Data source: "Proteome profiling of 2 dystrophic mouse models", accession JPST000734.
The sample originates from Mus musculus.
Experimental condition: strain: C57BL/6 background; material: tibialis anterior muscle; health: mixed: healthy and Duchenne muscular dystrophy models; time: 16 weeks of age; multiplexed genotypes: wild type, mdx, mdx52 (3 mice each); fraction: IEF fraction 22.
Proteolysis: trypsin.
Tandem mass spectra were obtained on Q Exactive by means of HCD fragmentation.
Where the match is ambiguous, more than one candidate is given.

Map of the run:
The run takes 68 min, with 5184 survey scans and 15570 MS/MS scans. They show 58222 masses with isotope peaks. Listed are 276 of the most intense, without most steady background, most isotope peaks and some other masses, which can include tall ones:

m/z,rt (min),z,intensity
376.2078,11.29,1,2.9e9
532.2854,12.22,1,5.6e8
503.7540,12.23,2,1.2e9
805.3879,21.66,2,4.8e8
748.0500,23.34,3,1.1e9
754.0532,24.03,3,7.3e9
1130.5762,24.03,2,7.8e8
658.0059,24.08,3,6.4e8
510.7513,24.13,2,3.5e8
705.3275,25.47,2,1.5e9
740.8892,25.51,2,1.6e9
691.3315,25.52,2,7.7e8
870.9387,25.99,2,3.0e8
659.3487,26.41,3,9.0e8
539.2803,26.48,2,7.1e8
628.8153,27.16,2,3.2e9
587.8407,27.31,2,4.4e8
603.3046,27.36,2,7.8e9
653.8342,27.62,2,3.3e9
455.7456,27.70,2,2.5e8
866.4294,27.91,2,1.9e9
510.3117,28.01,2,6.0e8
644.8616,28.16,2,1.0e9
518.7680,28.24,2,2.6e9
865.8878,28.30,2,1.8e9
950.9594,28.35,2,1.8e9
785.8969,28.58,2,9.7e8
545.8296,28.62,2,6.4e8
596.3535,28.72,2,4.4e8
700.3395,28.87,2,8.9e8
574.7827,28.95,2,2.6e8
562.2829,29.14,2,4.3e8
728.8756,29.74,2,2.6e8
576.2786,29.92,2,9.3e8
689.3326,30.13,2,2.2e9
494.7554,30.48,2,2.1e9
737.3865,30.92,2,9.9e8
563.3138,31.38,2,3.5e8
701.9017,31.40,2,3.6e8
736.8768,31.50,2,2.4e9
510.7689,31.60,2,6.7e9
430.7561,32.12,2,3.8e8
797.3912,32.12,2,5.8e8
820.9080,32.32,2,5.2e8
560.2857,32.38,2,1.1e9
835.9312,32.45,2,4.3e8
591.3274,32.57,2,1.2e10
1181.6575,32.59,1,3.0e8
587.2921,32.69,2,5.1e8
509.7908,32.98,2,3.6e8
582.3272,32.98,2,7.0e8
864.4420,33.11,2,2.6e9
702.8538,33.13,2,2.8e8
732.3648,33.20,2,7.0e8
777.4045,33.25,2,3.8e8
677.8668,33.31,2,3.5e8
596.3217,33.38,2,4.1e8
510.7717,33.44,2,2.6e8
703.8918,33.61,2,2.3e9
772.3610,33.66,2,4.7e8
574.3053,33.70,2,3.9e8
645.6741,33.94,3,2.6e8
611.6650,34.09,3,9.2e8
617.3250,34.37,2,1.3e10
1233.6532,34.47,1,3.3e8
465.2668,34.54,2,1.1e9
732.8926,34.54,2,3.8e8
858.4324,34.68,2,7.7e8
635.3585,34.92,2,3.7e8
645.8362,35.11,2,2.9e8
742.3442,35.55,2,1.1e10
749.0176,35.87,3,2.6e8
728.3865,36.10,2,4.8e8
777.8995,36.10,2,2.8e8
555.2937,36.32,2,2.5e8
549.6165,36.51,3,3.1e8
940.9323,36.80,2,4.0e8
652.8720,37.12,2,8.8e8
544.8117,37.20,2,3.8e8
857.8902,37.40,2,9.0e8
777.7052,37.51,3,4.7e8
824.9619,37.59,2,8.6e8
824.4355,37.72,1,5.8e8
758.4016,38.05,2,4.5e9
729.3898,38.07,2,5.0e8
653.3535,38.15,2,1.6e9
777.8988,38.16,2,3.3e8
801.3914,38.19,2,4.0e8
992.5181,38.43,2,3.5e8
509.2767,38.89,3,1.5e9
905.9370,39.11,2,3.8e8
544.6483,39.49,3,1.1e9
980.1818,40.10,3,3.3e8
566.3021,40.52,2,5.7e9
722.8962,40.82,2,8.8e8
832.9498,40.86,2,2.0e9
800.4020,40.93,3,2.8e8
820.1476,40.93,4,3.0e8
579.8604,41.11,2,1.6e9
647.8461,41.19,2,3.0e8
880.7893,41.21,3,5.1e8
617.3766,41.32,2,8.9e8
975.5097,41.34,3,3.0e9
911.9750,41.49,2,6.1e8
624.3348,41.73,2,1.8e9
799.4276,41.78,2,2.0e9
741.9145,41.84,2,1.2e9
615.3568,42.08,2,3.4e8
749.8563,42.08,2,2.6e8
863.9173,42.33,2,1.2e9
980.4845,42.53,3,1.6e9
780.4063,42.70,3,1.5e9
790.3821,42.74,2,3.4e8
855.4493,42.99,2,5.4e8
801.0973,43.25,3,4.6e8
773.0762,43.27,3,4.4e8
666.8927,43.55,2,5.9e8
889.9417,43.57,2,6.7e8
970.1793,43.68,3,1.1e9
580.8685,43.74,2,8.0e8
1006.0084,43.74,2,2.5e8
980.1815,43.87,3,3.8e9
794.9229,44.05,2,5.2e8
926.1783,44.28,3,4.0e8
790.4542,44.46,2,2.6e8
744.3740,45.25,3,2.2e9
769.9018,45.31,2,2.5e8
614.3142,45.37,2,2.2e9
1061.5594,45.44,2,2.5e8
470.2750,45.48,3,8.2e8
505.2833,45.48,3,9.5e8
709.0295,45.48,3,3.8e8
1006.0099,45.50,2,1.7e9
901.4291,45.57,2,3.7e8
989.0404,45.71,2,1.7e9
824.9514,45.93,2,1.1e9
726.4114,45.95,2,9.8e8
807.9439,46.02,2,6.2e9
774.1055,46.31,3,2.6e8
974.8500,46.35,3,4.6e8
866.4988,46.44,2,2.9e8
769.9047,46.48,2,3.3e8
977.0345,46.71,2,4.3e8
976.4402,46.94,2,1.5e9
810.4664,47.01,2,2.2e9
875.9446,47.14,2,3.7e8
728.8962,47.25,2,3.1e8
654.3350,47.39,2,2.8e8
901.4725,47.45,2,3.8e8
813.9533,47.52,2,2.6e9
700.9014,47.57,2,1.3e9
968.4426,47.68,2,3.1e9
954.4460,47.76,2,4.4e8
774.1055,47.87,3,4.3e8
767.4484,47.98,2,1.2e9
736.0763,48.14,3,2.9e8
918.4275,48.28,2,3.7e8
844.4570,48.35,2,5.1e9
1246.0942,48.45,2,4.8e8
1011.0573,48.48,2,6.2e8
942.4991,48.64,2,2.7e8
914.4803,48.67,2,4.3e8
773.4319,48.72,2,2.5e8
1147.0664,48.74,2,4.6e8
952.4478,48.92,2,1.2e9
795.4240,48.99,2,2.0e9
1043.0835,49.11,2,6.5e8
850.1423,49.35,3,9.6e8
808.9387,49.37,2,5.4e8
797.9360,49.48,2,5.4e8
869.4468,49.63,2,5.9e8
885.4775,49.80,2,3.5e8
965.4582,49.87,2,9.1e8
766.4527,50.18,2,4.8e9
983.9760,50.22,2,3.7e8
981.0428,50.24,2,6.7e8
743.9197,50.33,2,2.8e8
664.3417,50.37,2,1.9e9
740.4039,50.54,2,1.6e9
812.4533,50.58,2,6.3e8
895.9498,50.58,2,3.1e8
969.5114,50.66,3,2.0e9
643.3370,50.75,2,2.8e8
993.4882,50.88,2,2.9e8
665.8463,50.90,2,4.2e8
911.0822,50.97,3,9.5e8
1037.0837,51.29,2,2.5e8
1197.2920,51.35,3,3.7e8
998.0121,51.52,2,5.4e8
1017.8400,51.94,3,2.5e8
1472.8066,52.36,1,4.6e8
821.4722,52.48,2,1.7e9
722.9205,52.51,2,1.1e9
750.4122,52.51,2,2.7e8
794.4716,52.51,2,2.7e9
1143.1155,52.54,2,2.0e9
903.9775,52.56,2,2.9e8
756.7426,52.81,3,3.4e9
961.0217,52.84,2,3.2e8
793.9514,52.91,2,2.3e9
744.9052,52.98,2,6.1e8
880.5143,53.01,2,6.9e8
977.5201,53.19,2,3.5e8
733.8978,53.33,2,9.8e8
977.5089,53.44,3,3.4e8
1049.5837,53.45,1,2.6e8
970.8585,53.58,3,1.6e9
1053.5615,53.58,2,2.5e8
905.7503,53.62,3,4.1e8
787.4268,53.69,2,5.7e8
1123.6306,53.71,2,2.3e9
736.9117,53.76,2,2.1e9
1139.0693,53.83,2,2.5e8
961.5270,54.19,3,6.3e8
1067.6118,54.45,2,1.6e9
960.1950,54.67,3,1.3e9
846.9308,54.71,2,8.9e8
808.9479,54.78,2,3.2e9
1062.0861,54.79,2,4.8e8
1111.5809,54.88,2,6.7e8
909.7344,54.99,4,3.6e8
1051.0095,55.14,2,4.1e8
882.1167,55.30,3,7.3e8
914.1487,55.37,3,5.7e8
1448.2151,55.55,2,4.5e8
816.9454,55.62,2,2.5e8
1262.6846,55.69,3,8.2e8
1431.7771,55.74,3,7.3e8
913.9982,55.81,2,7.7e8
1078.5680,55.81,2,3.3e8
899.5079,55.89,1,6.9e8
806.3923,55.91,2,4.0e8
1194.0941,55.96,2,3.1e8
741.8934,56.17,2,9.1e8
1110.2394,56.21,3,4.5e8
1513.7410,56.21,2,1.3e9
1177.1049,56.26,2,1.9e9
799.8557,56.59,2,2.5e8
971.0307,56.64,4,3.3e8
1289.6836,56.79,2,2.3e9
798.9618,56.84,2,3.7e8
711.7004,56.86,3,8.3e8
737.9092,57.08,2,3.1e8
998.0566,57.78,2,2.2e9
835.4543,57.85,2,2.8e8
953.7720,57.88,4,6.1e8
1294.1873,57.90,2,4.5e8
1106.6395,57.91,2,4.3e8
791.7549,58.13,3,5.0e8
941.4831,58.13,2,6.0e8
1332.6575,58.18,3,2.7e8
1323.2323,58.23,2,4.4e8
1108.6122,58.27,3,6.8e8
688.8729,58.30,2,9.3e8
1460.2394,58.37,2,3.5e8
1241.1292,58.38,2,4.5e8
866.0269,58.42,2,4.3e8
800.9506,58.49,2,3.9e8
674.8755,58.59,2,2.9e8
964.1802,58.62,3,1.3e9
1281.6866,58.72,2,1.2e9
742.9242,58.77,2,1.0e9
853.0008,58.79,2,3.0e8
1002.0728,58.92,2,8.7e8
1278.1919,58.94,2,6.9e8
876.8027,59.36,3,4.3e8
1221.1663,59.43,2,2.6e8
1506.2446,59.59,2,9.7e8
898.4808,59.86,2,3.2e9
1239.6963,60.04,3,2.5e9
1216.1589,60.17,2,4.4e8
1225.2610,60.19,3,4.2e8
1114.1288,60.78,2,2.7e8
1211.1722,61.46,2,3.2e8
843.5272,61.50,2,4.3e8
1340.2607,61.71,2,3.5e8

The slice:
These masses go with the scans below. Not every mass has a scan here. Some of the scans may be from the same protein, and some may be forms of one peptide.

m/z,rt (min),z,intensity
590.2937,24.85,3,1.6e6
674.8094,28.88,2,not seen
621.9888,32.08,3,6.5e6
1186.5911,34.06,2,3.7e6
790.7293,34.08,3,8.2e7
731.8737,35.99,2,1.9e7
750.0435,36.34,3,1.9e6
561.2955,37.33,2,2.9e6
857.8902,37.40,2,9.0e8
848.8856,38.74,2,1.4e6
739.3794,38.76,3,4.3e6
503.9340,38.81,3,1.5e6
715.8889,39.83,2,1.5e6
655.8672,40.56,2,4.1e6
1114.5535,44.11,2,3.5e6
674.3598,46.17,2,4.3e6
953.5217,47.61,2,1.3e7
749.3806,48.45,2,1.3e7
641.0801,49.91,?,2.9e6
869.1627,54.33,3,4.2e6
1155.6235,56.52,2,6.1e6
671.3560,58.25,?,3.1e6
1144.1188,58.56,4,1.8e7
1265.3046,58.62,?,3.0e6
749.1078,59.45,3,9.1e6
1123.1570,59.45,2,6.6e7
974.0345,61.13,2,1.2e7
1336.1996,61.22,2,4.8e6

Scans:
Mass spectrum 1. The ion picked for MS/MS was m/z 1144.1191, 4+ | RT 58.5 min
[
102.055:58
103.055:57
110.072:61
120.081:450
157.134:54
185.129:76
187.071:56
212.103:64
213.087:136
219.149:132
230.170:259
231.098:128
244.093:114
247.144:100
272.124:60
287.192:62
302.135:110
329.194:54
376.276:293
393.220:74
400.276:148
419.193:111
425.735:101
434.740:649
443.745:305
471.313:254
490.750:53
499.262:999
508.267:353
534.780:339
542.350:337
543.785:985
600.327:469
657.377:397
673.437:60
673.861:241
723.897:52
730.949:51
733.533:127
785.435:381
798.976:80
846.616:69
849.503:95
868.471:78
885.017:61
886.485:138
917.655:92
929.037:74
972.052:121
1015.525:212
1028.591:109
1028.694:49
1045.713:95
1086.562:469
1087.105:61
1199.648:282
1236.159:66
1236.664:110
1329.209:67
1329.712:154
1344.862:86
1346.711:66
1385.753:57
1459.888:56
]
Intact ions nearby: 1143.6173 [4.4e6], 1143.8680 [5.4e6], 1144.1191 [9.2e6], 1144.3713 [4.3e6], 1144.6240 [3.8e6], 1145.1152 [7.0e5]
Plausible peptides:
  [+229.1629]-GLAADQTEALFVGDAILSVNGEDLSSATHDEAVQALK[+229.1629]K[+229.1629] selected as M+2 (prob. 98%)
Marked peaks: 376.276 [y_1], 733.533 [y_2], 846.616 [y_3], 917.655 [y_4], 1045.713 [y_5], 1344.862 [y_8], 1459.888 [y_9], 798.976 [y_10(2+)], 849.503 [y_11(2+)], 885.017 [y_12(2+)], 972.052 [y_14(2+)], 1028.591 [y_15(2+)], 1236.159 [y_19(2+)], 1329.209 [y_21(2+)], 1385.753 [y_22(2+)], 287.192 [b_1], 400.276 [b_2], 471.313 [b_3], 542.350 [b_4], 657.377 [b_5], 785.435 [b_6], 886.485 [b_7], 1015.525 [b_8], 1086.562 [b_9], 1199.648 [b_10], 1346.711 [b_11], 1028.694 [y_5-NH3], 868.471 [b_7-H2O], 157.134 [LA-CO internal], 185.129 [LA internal], 187.071 [AD internal], 213.087 [TE-H2O internal], 219.149 [FV-CO internal], 231.098 [TE internal], 244.093 [DQ internal], 247.144 [FV internal], 272.124 [VGD internal], 302.135 [TEA internal], 419.193 [FVGD internal], 102.055 [Imm-E], 110.072 [Imm-H], 120.081 [Imm-F], 230.170 [intact tag], 1236.664 [y_19(2+) M+1], 1329.712 [y_21(2+) M+1]

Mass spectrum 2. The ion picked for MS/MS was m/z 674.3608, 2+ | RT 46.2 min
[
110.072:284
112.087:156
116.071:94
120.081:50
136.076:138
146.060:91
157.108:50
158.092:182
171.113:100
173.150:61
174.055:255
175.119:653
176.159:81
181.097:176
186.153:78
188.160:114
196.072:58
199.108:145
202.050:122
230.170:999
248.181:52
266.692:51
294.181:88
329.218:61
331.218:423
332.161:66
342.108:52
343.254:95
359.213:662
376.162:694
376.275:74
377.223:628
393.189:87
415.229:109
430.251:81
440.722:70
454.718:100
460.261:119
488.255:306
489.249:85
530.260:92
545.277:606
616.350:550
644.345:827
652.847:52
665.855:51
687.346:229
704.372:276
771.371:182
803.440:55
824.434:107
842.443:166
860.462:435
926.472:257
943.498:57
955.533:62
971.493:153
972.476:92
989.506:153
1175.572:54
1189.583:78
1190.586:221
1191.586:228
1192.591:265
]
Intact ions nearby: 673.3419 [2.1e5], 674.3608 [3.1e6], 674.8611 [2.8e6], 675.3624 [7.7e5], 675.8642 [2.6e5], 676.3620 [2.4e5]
Plausible peptides:
  [+229.1629]-EEGVPTLW[+31.9898]R (prob. 90%)
Marked peaks: 175.119 [y_1], 393.189 [y_2], 704.372 [y_5], 803.440 [y_6], 860.462 [y_7], 989.506 [y_8], 359.213 [b_1], 488.255 [b_2], 545.277 [b_3], 644.345 [b_4], 842.443 [b_6], 955.533 [b_7], 157.108 [y_1-H2O], 158.092 [y_1-NH3], 376.162 [y_2-NH3], 489.249 [y_3-NH3], 687.346 [y_5-NH3], 971.493 [y_8-H2O], 972.476 [y_8-NH3], 824.434 [b_6-H2O], 331.218 [a_1], 460.261 [a_2], 616.350 [a_4], 171.113 [PT-CO internal], 181.097 [PT-H2O internal], 199.108 [PT internal], 332.161 [LW[+31.9898] internal], 530.260 [PTLW[+31.9898] internal], 112.087 [Imm-R-NH3], 230.170 [intact tag]

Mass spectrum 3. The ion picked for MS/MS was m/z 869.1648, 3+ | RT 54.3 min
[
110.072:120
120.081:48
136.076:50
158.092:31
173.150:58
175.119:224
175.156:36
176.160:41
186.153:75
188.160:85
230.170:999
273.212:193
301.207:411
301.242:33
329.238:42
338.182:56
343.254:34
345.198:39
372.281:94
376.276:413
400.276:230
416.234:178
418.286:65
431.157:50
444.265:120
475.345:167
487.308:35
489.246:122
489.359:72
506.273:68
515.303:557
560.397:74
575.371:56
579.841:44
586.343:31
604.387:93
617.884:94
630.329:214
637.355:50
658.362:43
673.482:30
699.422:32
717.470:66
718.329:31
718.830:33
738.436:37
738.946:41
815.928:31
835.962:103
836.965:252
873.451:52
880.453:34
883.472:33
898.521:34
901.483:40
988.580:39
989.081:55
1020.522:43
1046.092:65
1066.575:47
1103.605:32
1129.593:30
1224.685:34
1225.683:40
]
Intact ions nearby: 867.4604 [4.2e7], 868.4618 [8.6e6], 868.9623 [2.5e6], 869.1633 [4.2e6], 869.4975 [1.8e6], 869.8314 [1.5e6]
Plausible peptides:
  [+229.1629]-AVN[+0.9840]DLGTVEIEC[+57.0215]K[+229.1629]LEVK[+229.1629] (prob. 99%)
Marked peaks: 376.276 [y_1], 475.345 [y_2], 604.387 [y_3], 717.470 [y_4], 617.884 [y_6(2+)], 738.946 [y_8(2+)], 988.580 [y_13(2+)], 1046.092 [y_14(2+)], 1103.605 [y_15(2+)], 301.207 [b_1], 400.276 [b_2], 515.303 [b_3], 630.329 [b_4], 901.483 [b_7], 1129.593 [b_9], 883.472 [b_7-H2O], 273.212 [a_1], 372.281 [a_2], 487.308 [a_3], 230.170 [intact tag], 989.081 [y_13(2+) M+1]

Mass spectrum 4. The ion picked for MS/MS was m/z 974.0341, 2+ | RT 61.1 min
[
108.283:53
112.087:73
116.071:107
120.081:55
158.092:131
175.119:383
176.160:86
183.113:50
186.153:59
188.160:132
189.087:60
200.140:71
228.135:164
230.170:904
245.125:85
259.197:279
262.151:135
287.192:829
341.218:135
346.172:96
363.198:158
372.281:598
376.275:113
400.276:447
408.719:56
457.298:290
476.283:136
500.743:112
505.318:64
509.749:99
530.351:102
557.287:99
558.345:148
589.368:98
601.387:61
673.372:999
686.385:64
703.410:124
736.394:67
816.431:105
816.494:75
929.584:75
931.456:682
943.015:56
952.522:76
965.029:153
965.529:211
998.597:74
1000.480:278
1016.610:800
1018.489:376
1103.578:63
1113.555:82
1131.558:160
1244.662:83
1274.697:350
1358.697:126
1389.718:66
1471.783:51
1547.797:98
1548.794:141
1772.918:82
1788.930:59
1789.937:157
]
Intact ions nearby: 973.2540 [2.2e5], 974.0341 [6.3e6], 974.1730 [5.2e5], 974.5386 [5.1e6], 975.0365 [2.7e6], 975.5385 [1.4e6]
Plausible peptides:
  [+229.1629]-GLGTDE[+14.0157]DSILNLLTSR (prob. 90%)
Marked peaks: 175.119 [y_1], 262.151 [y_2], 363.198 [y_3], 476.283 [y_4], 589.368 [y_5], 703.410 [y_6], 816.494 [y_7], 929.584 [y_8], 1016.610 [y_9], 1274.697 [y_11], 1389.718 [y_12], 1547.797 [y_14], 287.192 [b_1], 400.276 [b_2], 457.298 [b_3], 558.345 [b_4], 673.372 [b_5], 816.431 [b_6], 931.456 [b_7], 1018.489 [b_8], 1244.662 [b_10], 1358.697 [b_11], 1471.783 [b_12], 158.092 [y_1-NH3], 245.125 [y_2-NH3], 346.172 [y_3-NH3], 686.385 [y_6-NH3], 998.597 [y_9-H2O], 1000.480 [b_8-H2O], 1113.555 [b_9-H2O], 259.197 [a_1], 372.281 [a_2], 530.351 [a_4], 965.029 [parent-H2O(2+)], 965.529 [parent-NH3(2+)], 189.087 [TS internal], 200.140 [LN-CO internal], 228.135 [LN internal], 341.218 [ILN internal], 112.087 [Imm-R-NH3], 230.170 [intact tag], 1548.794 [y_14 M+1]

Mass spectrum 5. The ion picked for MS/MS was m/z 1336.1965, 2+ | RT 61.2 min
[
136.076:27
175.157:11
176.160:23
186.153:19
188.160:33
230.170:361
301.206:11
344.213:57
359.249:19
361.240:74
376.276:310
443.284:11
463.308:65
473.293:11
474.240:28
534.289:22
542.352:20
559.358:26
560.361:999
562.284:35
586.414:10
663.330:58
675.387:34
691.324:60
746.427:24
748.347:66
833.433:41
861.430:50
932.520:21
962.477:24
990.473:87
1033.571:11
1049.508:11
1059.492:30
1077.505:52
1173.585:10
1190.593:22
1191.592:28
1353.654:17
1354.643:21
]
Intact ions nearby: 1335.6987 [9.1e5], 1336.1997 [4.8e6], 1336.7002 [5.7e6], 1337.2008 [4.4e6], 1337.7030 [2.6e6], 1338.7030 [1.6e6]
Plausible peptides:
  [+229.1629]-NW[+31.9898]EGLESLYATLTSVADPSK[+229.1629] (prob. 90%)
Marked peaks: 376.276 [y_1], 463.308 [y_2], 560.361 [y_3], 675.387 [y_4], 746.427 [y_5], 932.520 [y_7], 1033.571 [y_8], 344.213 [b_1], 562.284 [b_2], 691.324 [b_3], 748.347 [b_4], 861.430 [b_5], 990.473 [b_6], 1077.505 [b_7], 1190.593 [b_8], 1353.654 [b_9], 359.249 [y_1-NH3], 542.352 [y_3-H2O], 1059.492 [b_7-H2O], 534.289 [a_2], 663.330 [a_3], 833.433 [a_5], 962.477 [a_6], 1049.508 [a_7], 136.076 [Imm-Y], 230.170 [intact tag], 1191.592 [b_8 M+1]

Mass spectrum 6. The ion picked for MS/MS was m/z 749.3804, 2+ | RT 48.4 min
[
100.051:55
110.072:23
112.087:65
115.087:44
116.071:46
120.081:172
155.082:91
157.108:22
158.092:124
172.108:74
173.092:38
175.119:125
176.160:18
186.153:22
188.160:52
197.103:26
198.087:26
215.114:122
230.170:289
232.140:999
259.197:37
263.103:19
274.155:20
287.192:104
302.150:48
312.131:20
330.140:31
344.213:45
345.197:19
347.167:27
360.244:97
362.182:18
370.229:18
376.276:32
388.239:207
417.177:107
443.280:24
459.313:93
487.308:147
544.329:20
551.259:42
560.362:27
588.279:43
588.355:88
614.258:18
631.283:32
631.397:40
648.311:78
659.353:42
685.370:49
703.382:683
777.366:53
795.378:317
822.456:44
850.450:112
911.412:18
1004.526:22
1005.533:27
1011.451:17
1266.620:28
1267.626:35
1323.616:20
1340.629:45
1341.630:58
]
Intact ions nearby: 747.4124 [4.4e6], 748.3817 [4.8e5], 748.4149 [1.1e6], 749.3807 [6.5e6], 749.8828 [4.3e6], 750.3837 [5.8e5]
Plausible peptides:
  [+229.1629]-GTVTDFPGFDGR (prob. 99%)
Marked peaks: 175.119 [y_1], 232.140 [y_2], 347.167 [y_3], 551.259 [y_5], 648.311 [y_6], 795.378 [y_7], 1011.451 [y_9], 287.192 [b_1], 388.239 [b_2], 487.308 [b_3], 588.355 [b_4], 703.382 [b_5], 850.450 [b_6], 1004.526 [b_8], 1266.620 [b_10], 157.108 [y_1-H2O], 158.092 [y_1-NH3], 215.114 [y_2-NH3], 330.140 [y_3-NH3], 631.283 [y_6-NH3], 777.366 [y_7-H2O], 370.229 [b_2-H2O], 685.370 [b_5-H2O], 259.197 [a_1], 360.244 [a_2], 459.313 [a_3], 560.362 [a_4], 822.456 [a_6], 155.082 [PG internal], 263.103 [DF internal], 302.150 [FPG internal], 417.177 [DFPG internal], 112.087 [Imm-R-NH3], 120.081 [Imm-F], 230.170 [intact tag], 1005.533 [b_8 M+1], 1267.626 [b_10 M+1]

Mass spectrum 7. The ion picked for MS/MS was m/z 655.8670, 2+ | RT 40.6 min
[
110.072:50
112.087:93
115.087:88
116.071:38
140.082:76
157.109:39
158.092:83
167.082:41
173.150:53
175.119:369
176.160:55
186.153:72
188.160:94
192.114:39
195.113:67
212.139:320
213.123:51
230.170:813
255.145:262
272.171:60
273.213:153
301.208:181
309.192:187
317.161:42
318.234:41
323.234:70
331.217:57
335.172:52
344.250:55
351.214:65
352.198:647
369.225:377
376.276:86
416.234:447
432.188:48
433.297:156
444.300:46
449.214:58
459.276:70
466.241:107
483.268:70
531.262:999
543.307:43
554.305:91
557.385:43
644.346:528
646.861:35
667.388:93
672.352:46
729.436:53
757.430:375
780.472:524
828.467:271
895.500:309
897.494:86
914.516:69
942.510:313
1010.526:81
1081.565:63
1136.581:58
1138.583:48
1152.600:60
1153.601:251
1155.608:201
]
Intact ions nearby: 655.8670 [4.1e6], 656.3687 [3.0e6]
Plausible peptides:
  [+229.1629]-ADDILANPPR (prob. 99%)
Marked peaks: 175.119 [y_1], 272.171 [y_2], 369.225 [y_3], 483.268 [y_4], 554.305 [y_5], 667.388 [y_6], 780.472 [y_7], 895.500 [y_8], 1010.526 [y_9], 301.208 [b_1], 416.234 [b_2], 531.262 [b_3], 644.346 [b_4], 757.430 [b_5], 828.467 [b_6], 942.510 [b_7], 157.109 [y_1-H2O], 158.092 [y_1-NH3], 255.145 [y_2-NH3], 351.214 [y_3-H2O], 352.198 [y_3-NH3], 466.241 [y_4-NH3], 273.213 [a_1], 729.436 [a_5], 914.516 [a_7], 646.861 [parent-H2O(2+)], 195.113 [PP internal], 112.087 [Imm-R-NH3], 230.170 [intact tag]

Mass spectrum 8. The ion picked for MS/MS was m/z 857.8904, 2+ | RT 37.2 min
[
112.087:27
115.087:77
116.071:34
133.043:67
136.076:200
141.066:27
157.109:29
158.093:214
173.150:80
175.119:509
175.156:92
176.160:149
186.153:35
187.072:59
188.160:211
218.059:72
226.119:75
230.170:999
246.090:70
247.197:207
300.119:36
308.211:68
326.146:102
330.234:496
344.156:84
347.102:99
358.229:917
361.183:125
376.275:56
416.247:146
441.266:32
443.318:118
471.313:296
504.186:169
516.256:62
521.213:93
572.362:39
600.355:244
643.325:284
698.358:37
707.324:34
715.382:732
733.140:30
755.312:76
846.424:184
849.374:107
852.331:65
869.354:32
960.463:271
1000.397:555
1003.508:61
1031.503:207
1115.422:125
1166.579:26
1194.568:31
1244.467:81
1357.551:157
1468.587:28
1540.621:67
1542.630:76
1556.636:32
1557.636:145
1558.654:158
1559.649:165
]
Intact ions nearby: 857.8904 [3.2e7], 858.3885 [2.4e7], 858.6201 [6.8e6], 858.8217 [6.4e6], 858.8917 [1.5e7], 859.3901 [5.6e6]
Plausible peptides:
  [+229.1629]-QLEDMNAYC[+57.0215]GER (prob. 99%)
Marked peaks: 175.119 [y_1], 361.183 [y_3], 521.213 [y_4], 755.312 [y_6], 869.354 [y_7], 1000.397 [y_8], 1115.422 [y_9], 1244.467 [y_10], 1357.551 [y_11], 358.229 [b_1], 471.313 [b_2], 600.355 [b_3], 715.382 [b_4], 846.424 [b_5], 960.463 [b_6], 1031.503 [b_7], 1194.568 [b_8], 157.109 [y_1-H2O], 158.093 [y_1-NH3], 344.156 [y_3-NH3], 504.186 [y_4-NH3], 852.331 [y_7-NH3], 698.358 [b_4-NH3], 330.234 [a_1], 443.318 [a_2], 572.362 [a_3], 1003.508 [a_7], 849.374 [parent-NH3(2+)], 187.072 [GE internal], 218.059 [C[+57.0215]G internal], 246.090 [MN internal], 347.102 [C[+57.0215]GE internal], 112.087 [Imm-R-NH3], 133.043 [Imm-C(cam)], 136.076 [Imm-Y], 230.170 [intact tag]

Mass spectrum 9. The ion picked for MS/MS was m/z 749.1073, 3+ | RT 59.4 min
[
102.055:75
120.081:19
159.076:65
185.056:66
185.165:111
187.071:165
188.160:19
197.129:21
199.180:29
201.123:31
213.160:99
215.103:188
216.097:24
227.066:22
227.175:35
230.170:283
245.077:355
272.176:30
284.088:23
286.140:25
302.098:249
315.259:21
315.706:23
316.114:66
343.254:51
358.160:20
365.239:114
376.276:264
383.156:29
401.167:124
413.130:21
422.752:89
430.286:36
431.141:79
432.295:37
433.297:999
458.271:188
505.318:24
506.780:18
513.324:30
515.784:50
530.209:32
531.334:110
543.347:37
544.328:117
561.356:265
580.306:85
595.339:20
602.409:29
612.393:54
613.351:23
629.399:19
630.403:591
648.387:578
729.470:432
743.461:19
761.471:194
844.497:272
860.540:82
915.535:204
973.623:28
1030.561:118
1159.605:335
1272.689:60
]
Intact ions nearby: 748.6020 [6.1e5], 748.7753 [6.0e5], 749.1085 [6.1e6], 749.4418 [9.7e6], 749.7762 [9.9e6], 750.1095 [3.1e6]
Plausible peptides:
  [+229.1629]-LSTVVDADEIIVLSQGK[+229.1629] (prob. 99%)
Marked peaks: 376.276 [y_1], 433.297 [y_2], 561.356 [y_3], 648.387 [y_4], 761.471 [y_5], 860.540 [y_6], 973.623 [y_7], 343.254 [b_1], 430.286 [b_2], 531.334 [b_3], 630.403 [b_4], 729.470 [b_5], 844.497 [b_6], 915.535 [b_7], 1030.561 [b_8], 1159.605 [b_9], 1272.689 [b_10], 543.347 [y_3-H2O], 544.328 [y_3-NH3], 743.461 [y_5-H2O], 513.324 [b_3-H2O], 612.393 [b_4-H2O], 315.259 [a_1], 602.409 [a_4], 159.076 [DA-CO internal], 185.165 [IV-CO internal], 187.071 [DA internal], 199.180 [II-CO internal], 201.123 [TV internal], 213.160 [IV internal], 215.103 [VD internal], 216.097 [SQ internal], 227.066 [DE-H2O internal], 227.175 [II internal], 245.077 [DE internal], 286.140 [VDA internal], 302.098 [DAD internal], 316.114 [ADE internal], 358.160 [DEI internal], 401.167 [VDAD internal], 431.141 [DADE internal], 102.055 [Imm-E], 230.170 [intact tag]

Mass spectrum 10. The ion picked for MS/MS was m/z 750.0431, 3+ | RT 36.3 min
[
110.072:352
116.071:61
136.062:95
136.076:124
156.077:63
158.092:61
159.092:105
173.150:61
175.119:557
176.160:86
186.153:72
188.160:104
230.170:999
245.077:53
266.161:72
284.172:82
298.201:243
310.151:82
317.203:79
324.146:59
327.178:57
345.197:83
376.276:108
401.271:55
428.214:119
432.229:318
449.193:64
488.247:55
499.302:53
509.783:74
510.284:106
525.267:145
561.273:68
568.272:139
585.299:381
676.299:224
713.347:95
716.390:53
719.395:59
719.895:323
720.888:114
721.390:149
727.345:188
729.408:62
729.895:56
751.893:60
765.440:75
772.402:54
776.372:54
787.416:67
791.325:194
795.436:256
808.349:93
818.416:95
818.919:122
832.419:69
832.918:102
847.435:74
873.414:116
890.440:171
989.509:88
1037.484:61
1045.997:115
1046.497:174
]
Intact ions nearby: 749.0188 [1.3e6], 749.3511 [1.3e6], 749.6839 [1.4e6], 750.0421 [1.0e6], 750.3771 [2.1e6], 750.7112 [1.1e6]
Plausible peptides:
  [+229.1629]-SDEDDW[+31.9898]SK[+229.1629]PLPPSER (prob. 90%)
Marked peaks: 175.119 [y_1], 488.247 [y_4], 585.299 [y_5], 795.436 [y_7], 729.408 [y_10(2+)], 317.203 [b_1], 432.229 [b_2], 561.273 [b_3], 676.299 [b_4], 791.325 [b_5], 727.345 [b_8(2+)], 832.419 [b_10(2+)], 158.092 [y_1-NH3], 568.272 [y_5-NH3], 720.888 [y_10-NH3(2+)], 159.092 [Imm-W], 230.170 [intact tag], 721.390 [y_10-NH3(2+) M+1], 832.918 [b_10(2+) M+1]

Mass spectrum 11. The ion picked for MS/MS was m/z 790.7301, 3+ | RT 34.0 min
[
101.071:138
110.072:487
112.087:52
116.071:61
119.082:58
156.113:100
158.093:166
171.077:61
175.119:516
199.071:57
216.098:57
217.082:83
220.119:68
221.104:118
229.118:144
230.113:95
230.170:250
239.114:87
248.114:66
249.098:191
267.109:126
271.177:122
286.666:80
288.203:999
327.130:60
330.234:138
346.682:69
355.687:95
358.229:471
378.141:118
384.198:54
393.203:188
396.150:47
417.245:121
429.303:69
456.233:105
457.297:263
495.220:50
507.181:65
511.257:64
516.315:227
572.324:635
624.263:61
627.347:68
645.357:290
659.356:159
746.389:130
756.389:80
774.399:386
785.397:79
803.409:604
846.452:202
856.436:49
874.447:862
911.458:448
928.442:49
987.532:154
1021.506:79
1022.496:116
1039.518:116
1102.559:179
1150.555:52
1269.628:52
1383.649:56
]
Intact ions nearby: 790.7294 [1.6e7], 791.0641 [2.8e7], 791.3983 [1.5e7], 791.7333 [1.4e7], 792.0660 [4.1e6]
Plausible peptides:
  [+229.1629]-QVDSSGAIDTQQHEEVELR (prob. 99%)
Marked peaks: 175.119 [y_1], 288.203 [y_2], 417.245 [y_3], 516.315 [y_4], 645.357 [y_5], 774.399 [y_6], 911.458 [y_7], 456.233 [y_7(2+)], 1039.518 [y_8], 1383.649 [y_11], 358.229 [b_1], 457.297 [b_2], 572.324 [b_3], 659.356 [b_4], 746.389 [b_5], 803.409 [b_6], 874.447 [b_7], 987.532 [b_8], 1102.559 [b_9], 158.093 [y_1-NH3], 271.177 [y_2-NH3], 627.347 [y_5-H2O], 756.389 [y_6-H2O], 1021.506 [y_8-H2O], 1022.496 [y_8-NH3], 511.257 [y_8-H2O(2+)], 1150.555 [y_9-NH3], 785.397 [b_6-H2O], 856.436 [b_7-H2O], 330.234 [a_1], 429.303 [a_2], 846.452 [a_7], 199.071 [DT-H2O internal], 216.098 [SGA internal], 217.082 [DT internal], 229.118 [ID internal], 230.113 [TQ internal], 239.114 [HE-CO internal], 249.098 [HE-H2O internal], 267.109 [HE internal], 378.141 [HEE-H2O internal], 396.150 [HEE internal], 495.220 [HEEV internal], 101.071 [Imm-Q], 110.072 [Imm-H], 112.087 [Imm-R-NH3], 230.170 [intact tag]

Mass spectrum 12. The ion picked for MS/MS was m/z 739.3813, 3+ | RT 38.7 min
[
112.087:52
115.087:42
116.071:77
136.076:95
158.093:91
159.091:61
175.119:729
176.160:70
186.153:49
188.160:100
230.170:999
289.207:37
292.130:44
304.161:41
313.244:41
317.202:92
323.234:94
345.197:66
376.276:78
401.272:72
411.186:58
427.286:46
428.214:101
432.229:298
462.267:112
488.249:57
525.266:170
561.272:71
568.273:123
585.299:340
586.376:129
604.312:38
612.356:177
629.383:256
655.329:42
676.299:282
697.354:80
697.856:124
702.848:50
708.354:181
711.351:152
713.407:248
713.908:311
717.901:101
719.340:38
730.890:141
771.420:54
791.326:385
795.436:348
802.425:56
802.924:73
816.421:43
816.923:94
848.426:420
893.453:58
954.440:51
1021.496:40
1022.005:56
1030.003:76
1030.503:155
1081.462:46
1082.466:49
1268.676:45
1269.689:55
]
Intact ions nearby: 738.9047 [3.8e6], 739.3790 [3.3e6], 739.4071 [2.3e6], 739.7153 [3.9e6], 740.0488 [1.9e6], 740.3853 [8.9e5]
Against scan 10, the neutral mass is about 31.99 Da lighter. Shared peaks include scan 10's b_2, b_3, b_4, b_5, y_1, y_4, y_5 and y_7. Shifted by that mass, divided by the ion's charge: that scan's b_8(2+) to 711.351, b_10(2+) to 816.421, y_10(2+) to 713.407.
Plausible peptides:
  [+229.1629]-SDEDDWSK[+229.1629]PLPPSER (prob. 99%)
Marked peaks: 175.119 [y_1], 304.161 [y_2], 488.249 [y_4], 585.299 [y_5], 795.436 [y_7], 713.407 [y_10(2+)], 317.202 [b_1], 432.229 [b_2], 561.272 [b_3], 676.299 [b_4], 791.326 [b_5], 711.351 [b_8(2+)], 816.421 [b_10(2+)], 158.093 [y_1-NH3], 568.273 [y_5-NH3], 289.207 [a_1], 411.186 [PPSE internal], 112.087 [Imm-R-NH3], 159.091 [Imm-W], 230.170 [intact tag], 713.908 [y_10(2+) M+1]

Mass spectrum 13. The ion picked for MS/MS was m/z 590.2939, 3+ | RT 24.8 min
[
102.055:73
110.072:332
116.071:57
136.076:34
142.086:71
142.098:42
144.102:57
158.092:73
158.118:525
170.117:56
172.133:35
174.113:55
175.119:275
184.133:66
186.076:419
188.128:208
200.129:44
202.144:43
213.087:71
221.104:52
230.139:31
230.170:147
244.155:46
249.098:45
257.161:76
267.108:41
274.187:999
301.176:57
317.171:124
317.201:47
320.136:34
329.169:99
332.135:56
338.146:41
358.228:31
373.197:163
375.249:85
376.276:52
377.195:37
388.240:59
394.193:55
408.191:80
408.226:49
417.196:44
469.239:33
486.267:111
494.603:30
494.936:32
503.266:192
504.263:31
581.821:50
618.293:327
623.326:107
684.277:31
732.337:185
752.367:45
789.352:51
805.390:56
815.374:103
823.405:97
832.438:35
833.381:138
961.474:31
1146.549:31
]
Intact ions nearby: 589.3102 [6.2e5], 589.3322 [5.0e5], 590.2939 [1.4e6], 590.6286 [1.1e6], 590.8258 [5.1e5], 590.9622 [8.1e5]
Plausible peptides:
  [+229.1629]-SADDNTLAEHPDVR (prob. 99%)
Marked peaks: 175.119 [y_1], 274.187 [y_2], 486.267 [y_4], 623.326 [y_5], 752.367 [y_6], 823.405 [y_7], 317.201 [b_1], 388.240 [b_2], 503.266 [b_3], 618.293 [b_4], 732.337 [b_5], 833.381 [b_6], 1146.549 [b_9], 158.092 [y_1-NH3], 257.161 [y_2-NH3], 469.239 [y_4-NH3], 805.390 [y_7-H2O], 815.374 [b_6-H2O], 213.087 [PD internal], 249.098 [EH-H2O internal], 267.108 [EH internal], 320.136 [AEH-H2O internal], 338.146 [AEH internal], 102.055 [Imm-E], 110.072 [Imm-H], 230.170 [intact tag]

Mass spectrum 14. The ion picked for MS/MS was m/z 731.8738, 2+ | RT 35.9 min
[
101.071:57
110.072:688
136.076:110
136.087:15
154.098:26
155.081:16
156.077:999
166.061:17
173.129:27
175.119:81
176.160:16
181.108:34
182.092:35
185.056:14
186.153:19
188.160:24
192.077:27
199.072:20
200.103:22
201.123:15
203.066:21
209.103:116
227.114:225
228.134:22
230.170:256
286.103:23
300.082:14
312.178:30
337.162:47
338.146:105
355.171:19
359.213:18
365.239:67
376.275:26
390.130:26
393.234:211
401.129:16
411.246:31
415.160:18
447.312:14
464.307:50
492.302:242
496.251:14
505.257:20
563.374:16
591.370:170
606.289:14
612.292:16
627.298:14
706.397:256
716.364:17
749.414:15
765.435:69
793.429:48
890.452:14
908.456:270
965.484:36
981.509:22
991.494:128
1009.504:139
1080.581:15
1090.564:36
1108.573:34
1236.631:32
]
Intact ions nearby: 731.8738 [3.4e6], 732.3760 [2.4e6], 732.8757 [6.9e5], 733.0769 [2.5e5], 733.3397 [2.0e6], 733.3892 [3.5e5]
Plausible peptides:
  [+229.1629]-YVVDSDTVQAH (prob. 99%)
Marked peaks: 156.077 [y_1], 227.114 [y_2], 355.171 [y_3], 393.234 [b_1], 492.302 [b_2], 591.370 [b_3], 706.397 [b_4], 793.429 [b_5], 908.456 [b_6], 1009.504 [b_7], 1108.573 [b_8], 1236.631 [b_9], 209.103 [y_2-H2O], 337.162 [y_3-H2O], 338.146 [y_3-NH3], 890.452 [b_6-H2O], 991.494 [b_7-H2O], 1090.564 [b_8-H2O], 365.239 [a_1], 464.307 [a_2], 563.374 [a_3], 765.435 [a_5], 981.509 [a_7], 1080.581 [a_8], 173.129 [TV-CO internal], 185.056 [DS-H2O internal], 200.103 [QA internal], 201.123 [TV internal], 203.066 [DS internal], 228.134 [VQ internal], 101.071 [Imm-Q], 110.072 [Imm-H], 136.076 [Imm-Y], 230.170 [intact tag]

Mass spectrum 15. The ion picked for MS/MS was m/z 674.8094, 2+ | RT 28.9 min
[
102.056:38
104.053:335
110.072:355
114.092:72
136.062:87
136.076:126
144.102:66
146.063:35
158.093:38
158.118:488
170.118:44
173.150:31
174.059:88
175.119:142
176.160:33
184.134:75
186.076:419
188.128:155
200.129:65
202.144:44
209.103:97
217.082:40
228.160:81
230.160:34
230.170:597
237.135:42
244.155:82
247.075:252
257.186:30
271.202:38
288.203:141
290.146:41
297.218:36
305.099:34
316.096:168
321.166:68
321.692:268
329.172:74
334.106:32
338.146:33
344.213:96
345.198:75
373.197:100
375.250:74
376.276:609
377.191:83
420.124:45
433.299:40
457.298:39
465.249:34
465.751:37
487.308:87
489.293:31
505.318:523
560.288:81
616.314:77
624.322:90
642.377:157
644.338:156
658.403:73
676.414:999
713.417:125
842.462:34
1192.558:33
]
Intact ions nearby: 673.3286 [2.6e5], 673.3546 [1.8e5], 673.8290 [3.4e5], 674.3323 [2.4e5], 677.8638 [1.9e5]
Plausible peptides:
  [+42.0106]-MMDSEAHEK[+229.1629] (prob. 99%)
Marked peaks: 376.276 [y_1], 505.318 [y_2], 642.377 [y_3], 713.417 [y_4], 842.462 [y_5], 465.249 [y_6(2+)], 174.059 [b_1], 305.099 [b_2], 420.124 [b_3], 487.308 [y_2-H2O], 146.063 [a_1], 316.096 [MDS-H2O internal], 334.106 [MDS internal], 338.146 [EAH internal], 102.056 [Imm-E], 104.053 [Imm-M], 110.072 [Imm-H], 230.170 [intact tag], 465.751 [y_6(2+) M+1]

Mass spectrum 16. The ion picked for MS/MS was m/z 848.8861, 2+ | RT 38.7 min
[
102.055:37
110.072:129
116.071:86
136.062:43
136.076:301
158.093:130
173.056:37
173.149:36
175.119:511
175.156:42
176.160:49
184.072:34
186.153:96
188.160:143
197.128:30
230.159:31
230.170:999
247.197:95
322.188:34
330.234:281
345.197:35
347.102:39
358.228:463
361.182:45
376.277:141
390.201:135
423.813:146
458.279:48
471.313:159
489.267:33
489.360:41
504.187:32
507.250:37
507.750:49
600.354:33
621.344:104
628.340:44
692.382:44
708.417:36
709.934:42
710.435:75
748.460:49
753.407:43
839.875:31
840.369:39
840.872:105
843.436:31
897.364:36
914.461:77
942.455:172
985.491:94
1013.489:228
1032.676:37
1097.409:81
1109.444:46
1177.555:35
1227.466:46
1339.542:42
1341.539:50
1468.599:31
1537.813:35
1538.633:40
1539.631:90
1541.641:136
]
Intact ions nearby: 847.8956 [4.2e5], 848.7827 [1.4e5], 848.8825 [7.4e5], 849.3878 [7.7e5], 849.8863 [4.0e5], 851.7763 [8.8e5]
Against scan 8, the neutral mass is about 18.01 Da lighter. The peaks in common include that scan's b_1, b_2, b_3, y_1 and y_3. Shifted by that mass: that scan's b_6 to 942.455, b_7 to 1013.489, y_9 to 1097.409, y_11 to 1339.542.
Plausible peptides:
  [+229.1629]-QLED[-18.0106]MNAYC[+57.0215]GER (prob. 85%)
Marked peaks: 175.119 [y_1], 361.182 [y_3], 1097.409 [y_9], 1339.542 [y_11], 358.228 [b_1], 471.313 [b_2], 600.354 [b_3], 942.455 [b_6], 1013.489 [b_7], 158.093 [y_1-NH3], 504.187 [y_4-NH3], 330.234 [a_1], 914.461 [a_6], 985.491 [a_7], 839.875 [parent-H2O(2+)], 840.369 [parent-NH3(2+)], 347.102 [C[+57.0215]GE internal], 102.055 [Imm-E], 136.076 [Imm-Y], 230.170 [intact tag]

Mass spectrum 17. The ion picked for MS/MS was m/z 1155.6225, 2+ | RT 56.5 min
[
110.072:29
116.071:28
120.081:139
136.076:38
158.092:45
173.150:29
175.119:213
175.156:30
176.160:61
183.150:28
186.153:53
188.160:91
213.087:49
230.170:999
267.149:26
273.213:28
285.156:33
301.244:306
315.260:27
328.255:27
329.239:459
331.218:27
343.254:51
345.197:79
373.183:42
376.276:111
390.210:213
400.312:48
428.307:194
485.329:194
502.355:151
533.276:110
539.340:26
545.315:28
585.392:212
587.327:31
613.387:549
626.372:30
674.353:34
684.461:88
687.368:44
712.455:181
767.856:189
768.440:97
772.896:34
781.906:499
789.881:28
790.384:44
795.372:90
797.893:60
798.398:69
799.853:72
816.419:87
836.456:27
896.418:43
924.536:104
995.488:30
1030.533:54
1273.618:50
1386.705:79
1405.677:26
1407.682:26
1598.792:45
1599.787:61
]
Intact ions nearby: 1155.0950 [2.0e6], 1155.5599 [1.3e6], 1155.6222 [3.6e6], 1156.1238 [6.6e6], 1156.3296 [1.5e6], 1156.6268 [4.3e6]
Plausible peptides:
  [+229.1629]-VVGQVPDLPSC[+57.0215]LPLTDNTR (prob. 99%)
Marked peaks: 175.119 [y_1], 390.210 [y_3], 816.419 [y_7], 1273.618 [y_11], 1386.705 [y_12], 1598.792 [y_14], 329.239 [b_1], 428.307 [b_2], 485.329 [b_3], 613.387 [b_4], 712.455 [b_5], 924.536 [b_7], 158.092 [y_1-NH3], 373.183 [y_3-NH3], 301.244 [a_1], 400.312 [a_2], 585.392 [a_4], 684.461 [a_5], 213.087 [PD internal], 285.156 [VGQ internal], 230.170 [intact tag], 1599.787 [y_14 M+1]

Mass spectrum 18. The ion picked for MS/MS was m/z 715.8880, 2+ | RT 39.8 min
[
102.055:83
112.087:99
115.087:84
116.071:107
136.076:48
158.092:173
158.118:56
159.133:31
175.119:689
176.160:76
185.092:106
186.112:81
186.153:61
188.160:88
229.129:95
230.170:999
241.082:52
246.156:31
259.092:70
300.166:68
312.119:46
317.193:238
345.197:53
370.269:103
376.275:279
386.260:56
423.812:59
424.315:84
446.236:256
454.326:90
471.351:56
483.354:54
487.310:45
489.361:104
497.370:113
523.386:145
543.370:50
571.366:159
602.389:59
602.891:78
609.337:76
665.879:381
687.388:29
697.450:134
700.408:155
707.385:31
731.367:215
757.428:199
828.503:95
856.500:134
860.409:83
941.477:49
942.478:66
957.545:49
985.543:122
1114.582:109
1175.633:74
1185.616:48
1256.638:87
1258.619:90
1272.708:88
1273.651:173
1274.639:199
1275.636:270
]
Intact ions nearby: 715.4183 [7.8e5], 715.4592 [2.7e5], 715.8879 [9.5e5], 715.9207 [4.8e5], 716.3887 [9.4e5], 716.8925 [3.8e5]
Plausible peptides:
  [+229.1629]-IK[+100.0160]EGVEEAAR (prob. 90%)
Marked peaks: 175.119 [y_1], 246.156 [y_2], 317.193 [y_3], 446.236 [y_4], 731.367 [y_7], 860.409 [y_8], 571.366 [b_2], 700.408 [b_3], 757.428 [b_4], 856.500 [b_5], 985.543 [b_6], 1114.582 [b_7], 1185.616 [b_8], 158.092 [y_1-NH3], 229.129 [y_2-NH3], 300.166 [y_3-NH3], 543.370 [a_2], 828.503 [a_5], 957.545 [a_6], 102.055 [Imm-E], 112.087 [Imm-R-NH3], 230.170 [intact tag]

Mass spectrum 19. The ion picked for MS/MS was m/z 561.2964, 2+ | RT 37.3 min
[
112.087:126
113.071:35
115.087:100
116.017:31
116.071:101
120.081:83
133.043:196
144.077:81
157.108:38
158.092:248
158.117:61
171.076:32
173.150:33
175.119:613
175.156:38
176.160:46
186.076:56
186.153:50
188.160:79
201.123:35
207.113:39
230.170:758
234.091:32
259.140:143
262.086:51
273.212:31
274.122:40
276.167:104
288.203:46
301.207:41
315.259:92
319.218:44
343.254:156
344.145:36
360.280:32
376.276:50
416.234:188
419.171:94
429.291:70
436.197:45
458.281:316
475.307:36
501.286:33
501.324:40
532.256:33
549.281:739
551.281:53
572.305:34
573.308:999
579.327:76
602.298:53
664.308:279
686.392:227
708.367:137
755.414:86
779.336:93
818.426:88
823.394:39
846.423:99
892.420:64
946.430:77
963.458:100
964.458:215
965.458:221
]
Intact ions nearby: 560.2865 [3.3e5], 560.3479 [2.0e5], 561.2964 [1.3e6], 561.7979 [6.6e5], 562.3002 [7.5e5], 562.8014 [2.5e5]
Plausible peptides:
  [+229.1629]-LDDLC[+57.0215]TR (prob. 99%)
Marked peaks: 175.119 [y_1], 276.167 [y_2], 436.197 [y_3], 549.281 [y_4], 664.308 [y_5], 779.336 [y_6], 343.254 [b_1], 458.281 [b_2], 573.308 [b_3], 686.392 [b_4], 846.423 [b_5], 157.108 [y_1-H2O], 158.092 [y_1-NH3], 259.140 [y_2-NH3], 419.171 [y_3-NH3], 532.256 [y_4-NH3], 315.259 [a_1], 818.426 [a_5], 234.091 [C[+57.0215]T-CO internal], 262.086 [C[+57.0215]T internal], 274.122 [LC[+57.0215] internal], 344.145 [DDL internal], 112.087 [Imm-R-NH3], 133.043 [Imm-C(cam)], 230.170 [intact tag]

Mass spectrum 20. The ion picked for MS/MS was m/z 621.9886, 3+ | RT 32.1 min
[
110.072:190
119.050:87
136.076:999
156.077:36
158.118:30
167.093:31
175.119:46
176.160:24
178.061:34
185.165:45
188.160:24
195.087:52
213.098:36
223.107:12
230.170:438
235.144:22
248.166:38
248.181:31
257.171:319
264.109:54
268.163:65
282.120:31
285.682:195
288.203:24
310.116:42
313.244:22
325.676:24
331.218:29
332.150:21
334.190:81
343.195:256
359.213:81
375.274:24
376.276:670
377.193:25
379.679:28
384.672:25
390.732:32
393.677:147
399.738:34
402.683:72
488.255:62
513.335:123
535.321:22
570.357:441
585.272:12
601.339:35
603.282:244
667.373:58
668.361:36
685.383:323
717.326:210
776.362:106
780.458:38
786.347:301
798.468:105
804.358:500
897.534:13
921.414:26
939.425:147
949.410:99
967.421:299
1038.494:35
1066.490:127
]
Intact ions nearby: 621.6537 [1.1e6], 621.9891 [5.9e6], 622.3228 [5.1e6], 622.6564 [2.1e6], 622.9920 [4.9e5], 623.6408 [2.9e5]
Plausible peptides:
  [+229.1629]-EEDNSYVIN[+0.9840]GHK[+229.1629] (prob. 99%)
Marked peaks: 376.276 [y_1], 513.335 [y_2], 257.171 [y_2(2+)], 570.357 [y_3], 285.682 [y_3(2+)], 685.383 [y_4], 343.195 [y_4(2+)], 798.468 [y_5], 399.738 [y_5(2+)], 897.534 [y_6], 359.213 [b_1], 488.255 [b_2], 603.282 [b_3], 717.326 [b_4], 804.358 [b_5], 967.421 [b_6], 1066.490 [b_7], 667.373 [y_4-H2O], 668.361 [y_4-NH3], 585.272 [b_3-H2O], 786.347 [b_5-H2O], 949.410 [b_6-H2O], 331.218 [a_1], 776.362 [a_5], 939.425 [a_6], 1038.494 [a_7], 167.093 [GH-CO internal], 195.087 [GH internal], 310.116 [N[+0.9840]GH internal], 110.072 [Imm-H], 136.076 [Imm-Y], 230.170 [intact tag]

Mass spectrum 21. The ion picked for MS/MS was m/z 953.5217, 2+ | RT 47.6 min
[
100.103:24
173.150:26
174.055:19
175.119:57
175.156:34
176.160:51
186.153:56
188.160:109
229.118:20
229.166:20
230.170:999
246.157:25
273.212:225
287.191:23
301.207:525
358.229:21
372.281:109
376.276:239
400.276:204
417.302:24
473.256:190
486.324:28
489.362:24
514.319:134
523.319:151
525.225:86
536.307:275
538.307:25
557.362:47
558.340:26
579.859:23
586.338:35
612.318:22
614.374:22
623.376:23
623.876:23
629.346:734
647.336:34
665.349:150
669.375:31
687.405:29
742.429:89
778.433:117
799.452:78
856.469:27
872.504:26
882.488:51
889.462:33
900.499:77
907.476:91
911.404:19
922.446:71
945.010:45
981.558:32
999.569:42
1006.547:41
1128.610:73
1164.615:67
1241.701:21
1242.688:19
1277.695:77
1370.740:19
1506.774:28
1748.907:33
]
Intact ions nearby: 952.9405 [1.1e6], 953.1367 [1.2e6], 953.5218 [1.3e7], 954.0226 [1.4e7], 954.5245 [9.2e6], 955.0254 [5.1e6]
Compared with scan 3, this peptide measures about 699.44 Da lighter. Shared peaks include scan 3's b_1, b_2 and y_1.
Plausible peptides:
  [+229.1629]-AVNDLGTVEIEC[+57.0215]K[+229.1629] (prob. 99%)
Marked peaks: 376.276 [y_1], 536.307 [y_2], 665.349 [y_3], 778.433 [y_4], 907.476 [y_5], 1006.547 [y_6], 1164.615 [y_8], 1277.695 [y_9], 1506.774 [y_11], 301.207 [b_1], 400.276 [b_2], 514.319 [b_3], 629.346 [b_4], 742.429 [b_5], 799.452 [b_6], 900.499 [b_7], 999.569 [b_8], 1128.610 [b_9], 1241.701 [b_10], 1370.740 [b_11], 647.336 [y_3-H2O], 889.462 [y_5-H2O], 612.318 [b_4-NH3], 882.488 [b_7-H2O], 981.558 [b_8-H2O], 273.212 [a_1], 372.281 [a_2], 486.324 [a_3], 872.504 [a_7], 945.010 [parent-NH3(2+)], 229.118 [DL internal], 230.170 [intact tag]

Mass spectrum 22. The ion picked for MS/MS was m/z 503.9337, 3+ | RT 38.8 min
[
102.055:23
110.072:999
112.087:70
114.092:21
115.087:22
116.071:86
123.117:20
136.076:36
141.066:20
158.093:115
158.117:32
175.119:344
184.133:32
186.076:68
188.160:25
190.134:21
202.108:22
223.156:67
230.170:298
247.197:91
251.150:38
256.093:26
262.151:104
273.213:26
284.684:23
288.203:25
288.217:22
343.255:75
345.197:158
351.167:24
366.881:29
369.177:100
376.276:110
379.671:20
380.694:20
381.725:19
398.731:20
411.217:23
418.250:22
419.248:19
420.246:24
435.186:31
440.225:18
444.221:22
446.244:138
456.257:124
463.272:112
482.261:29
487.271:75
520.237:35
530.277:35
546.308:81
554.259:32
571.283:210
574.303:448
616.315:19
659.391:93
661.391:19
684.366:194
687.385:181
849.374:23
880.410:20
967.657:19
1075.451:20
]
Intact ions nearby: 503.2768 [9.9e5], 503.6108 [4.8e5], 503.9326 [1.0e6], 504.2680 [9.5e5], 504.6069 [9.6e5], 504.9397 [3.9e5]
Plausible peptides: unassigned

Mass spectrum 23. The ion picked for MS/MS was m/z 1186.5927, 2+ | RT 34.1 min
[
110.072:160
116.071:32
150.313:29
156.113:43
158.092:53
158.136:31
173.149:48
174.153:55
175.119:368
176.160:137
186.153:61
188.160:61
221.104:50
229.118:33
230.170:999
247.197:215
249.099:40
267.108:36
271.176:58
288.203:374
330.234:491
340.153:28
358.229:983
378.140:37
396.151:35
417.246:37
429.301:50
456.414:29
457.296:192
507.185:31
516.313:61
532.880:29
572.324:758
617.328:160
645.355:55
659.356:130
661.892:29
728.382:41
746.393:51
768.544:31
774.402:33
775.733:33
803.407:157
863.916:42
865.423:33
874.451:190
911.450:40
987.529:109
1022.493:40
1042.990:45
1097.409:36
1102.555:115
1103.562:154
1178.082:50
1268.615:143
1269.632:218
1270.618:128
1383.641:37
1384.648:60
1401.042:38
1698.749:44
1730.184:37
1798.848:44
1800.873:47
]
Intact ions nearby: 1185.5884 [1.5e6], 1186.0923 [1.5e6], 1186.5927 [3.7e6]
Plausible peptides:
  [+229.1629]-QVDSSGAIDTQQHEEVELR selected as M+2 (prob. 99%)
Marked peaks: 175.119 [y_1], 288.203 [y_2], 417.246 [y_3], 516.313 [y_4], 645.355 [y_5], 774.402 [y_6], 911.450 [y_7], 1268.615 [y_10], 1383.641 [y_11], 1798.848 [y_16], 358.229 [b_1], 457.296 [b_2], 572.324 [b_3], 659.356 [b_4], 746.393 [b_5], 803.407 [b_6], 874.451 [b_7], 987.529 [b_8], 1102.555 [b_9], 158.092 [y_1-NH3], 271.176 [y_2-NH3], 1022.493 [y_8-NH3], 728.382 [b_5-H2O], 330.234 [a_1], 429.301 [a_2], 229.118 [ID internal], 249.099 [HE-H2O internal], 267.108 [HE internal], 378.140 [HEE-H2O internal], 396.151 [HEE internal], 110.072 [Imm-H], 230.170 [intact tag], 1103.562 [b_9 M+1], 1384.648 [y_11 M+1]

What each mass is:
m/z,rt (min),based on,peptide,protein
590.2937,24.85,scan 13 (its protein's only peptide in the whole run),[+229.1629]-SADDNTLAEHPDVR,Ppp1r3f (rests on one peptide)
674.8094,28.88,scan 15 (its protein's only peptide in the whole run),[+42.0106]-MMDSEAHEK[+229.1629],Slc25a51 (rests on one peptide)
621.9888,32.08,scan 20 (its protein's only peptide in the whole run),[+229.1629]-EEDNSYVIN[+0.9840]GHK[+229.1629],Acad12 (rests on one peptide)
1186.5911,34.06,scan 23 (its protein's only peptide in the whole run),[+229.1629]-QVDSSGAIDTQQHEEVELR selected as M+2,Ank1 (rests on one peptide)
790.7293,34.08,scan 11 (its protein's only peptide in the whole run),[+229.1629]-QVDSSGAIDTQQHEEVELR,Ank1 (rests on one peptide)
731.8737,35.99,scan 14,[+229.1629]-YVVDSDTVQAH,Synpo2
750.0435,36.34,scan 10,[+229.1629]-SDEDDW[+31.9898]SK[+229.1629]PLPPSER,Ddx3x (or a close relative)
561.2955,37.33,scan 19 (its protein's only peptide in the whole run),[+229.1629]-LDDLC[+57.0215]TR,Ankrd54 (rests on one peptide)
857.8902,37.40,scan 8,[+229.1629]-QLEDMNAYC[+57.0215]GER,Mybpc1
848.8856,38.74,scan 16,[+229.1629]-QLED[-18.0106]MNAYC[+57.0215]GER,Mybpc1
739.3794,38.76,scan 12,[+229.1629]-SDEDDWSK[+229.1629]PLPPSER,Ddx3x (or a close relative)
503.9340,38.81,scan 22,unknown,-
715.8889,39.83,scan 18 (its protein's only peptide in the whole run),[+229.1629]-IK[+100.0160]EGVEEAAR,Timm44 (rests on one peptide)
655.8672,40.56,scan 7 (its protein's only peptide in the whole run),[+229.1629]-ADDILANPPR,Col18a1 (rests on one peptide)
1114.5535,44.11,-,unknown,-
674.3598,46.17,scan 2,[+229.1629]-EEGVPTLW[+31.9898]R,Slc25a11
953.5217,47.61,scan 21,[+229.1629]-AVNDLGTVEIEC[+57.0215]K[+229.1629],Mybpc1
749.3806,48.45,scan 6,[+229.1629]-GTVTDFPGFDGR,Anxa5
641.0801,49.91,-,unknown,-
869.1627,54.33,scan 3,[+229.1629]-AVN[+0.9840]DLGTVEIEC[+57.0215]K[+229.1629]LEVK[+229.1629],Mybpc1
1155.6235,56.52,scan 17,[+229.1629]-VVGQVPDLPSC[+57.0215]LPLTDNTR,Unc45b
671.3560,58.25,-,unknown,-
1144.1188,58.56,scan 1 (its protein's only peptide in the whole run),[+229.1629]-GLAADQTEALFVGDAILSVNGEDLSSATHDEAVQALK[+229.1629]K[+229.1629] selected as M+2,Snta1 (rests on one peptide)
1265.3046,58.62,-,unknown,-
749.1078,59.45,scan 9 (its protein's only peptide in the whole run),[+229.1629]-LSTVVDADEIIVLSQGK[+229.1629],Abcb7 (rests on one peptide)
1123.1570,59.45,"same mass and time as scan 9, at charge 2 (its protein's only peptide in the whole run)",[+229.1629]-LSTVVDADEIIVLSQGK[+229.1629],Abcb7 (rests on one peptide)
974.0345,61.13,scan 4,[+229.1629]-GLGTDE[+14.0157]DSILNLLTSR,Anxa5
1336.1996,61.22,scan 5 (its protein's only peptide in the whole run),[+229.1629]-NW[+31.9898]EGLESLYATLTSVADPSK[+229.1629],Dhrs7c (rests on one peptide)

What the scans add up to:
- Scans 3, 8, 16 and 21: 3 peptides of Myosin-binding protein C, slow-type (Mybpc1, Q6P6L5). These scans cover residues 348-359 and 1104-1120 of its 1124 residues.
- Scans 4 and 6: 2 peptides of Annexin A5 (Anxa5, P48036). These scans cover residues 5-16 and 28-43 of its 319 residues.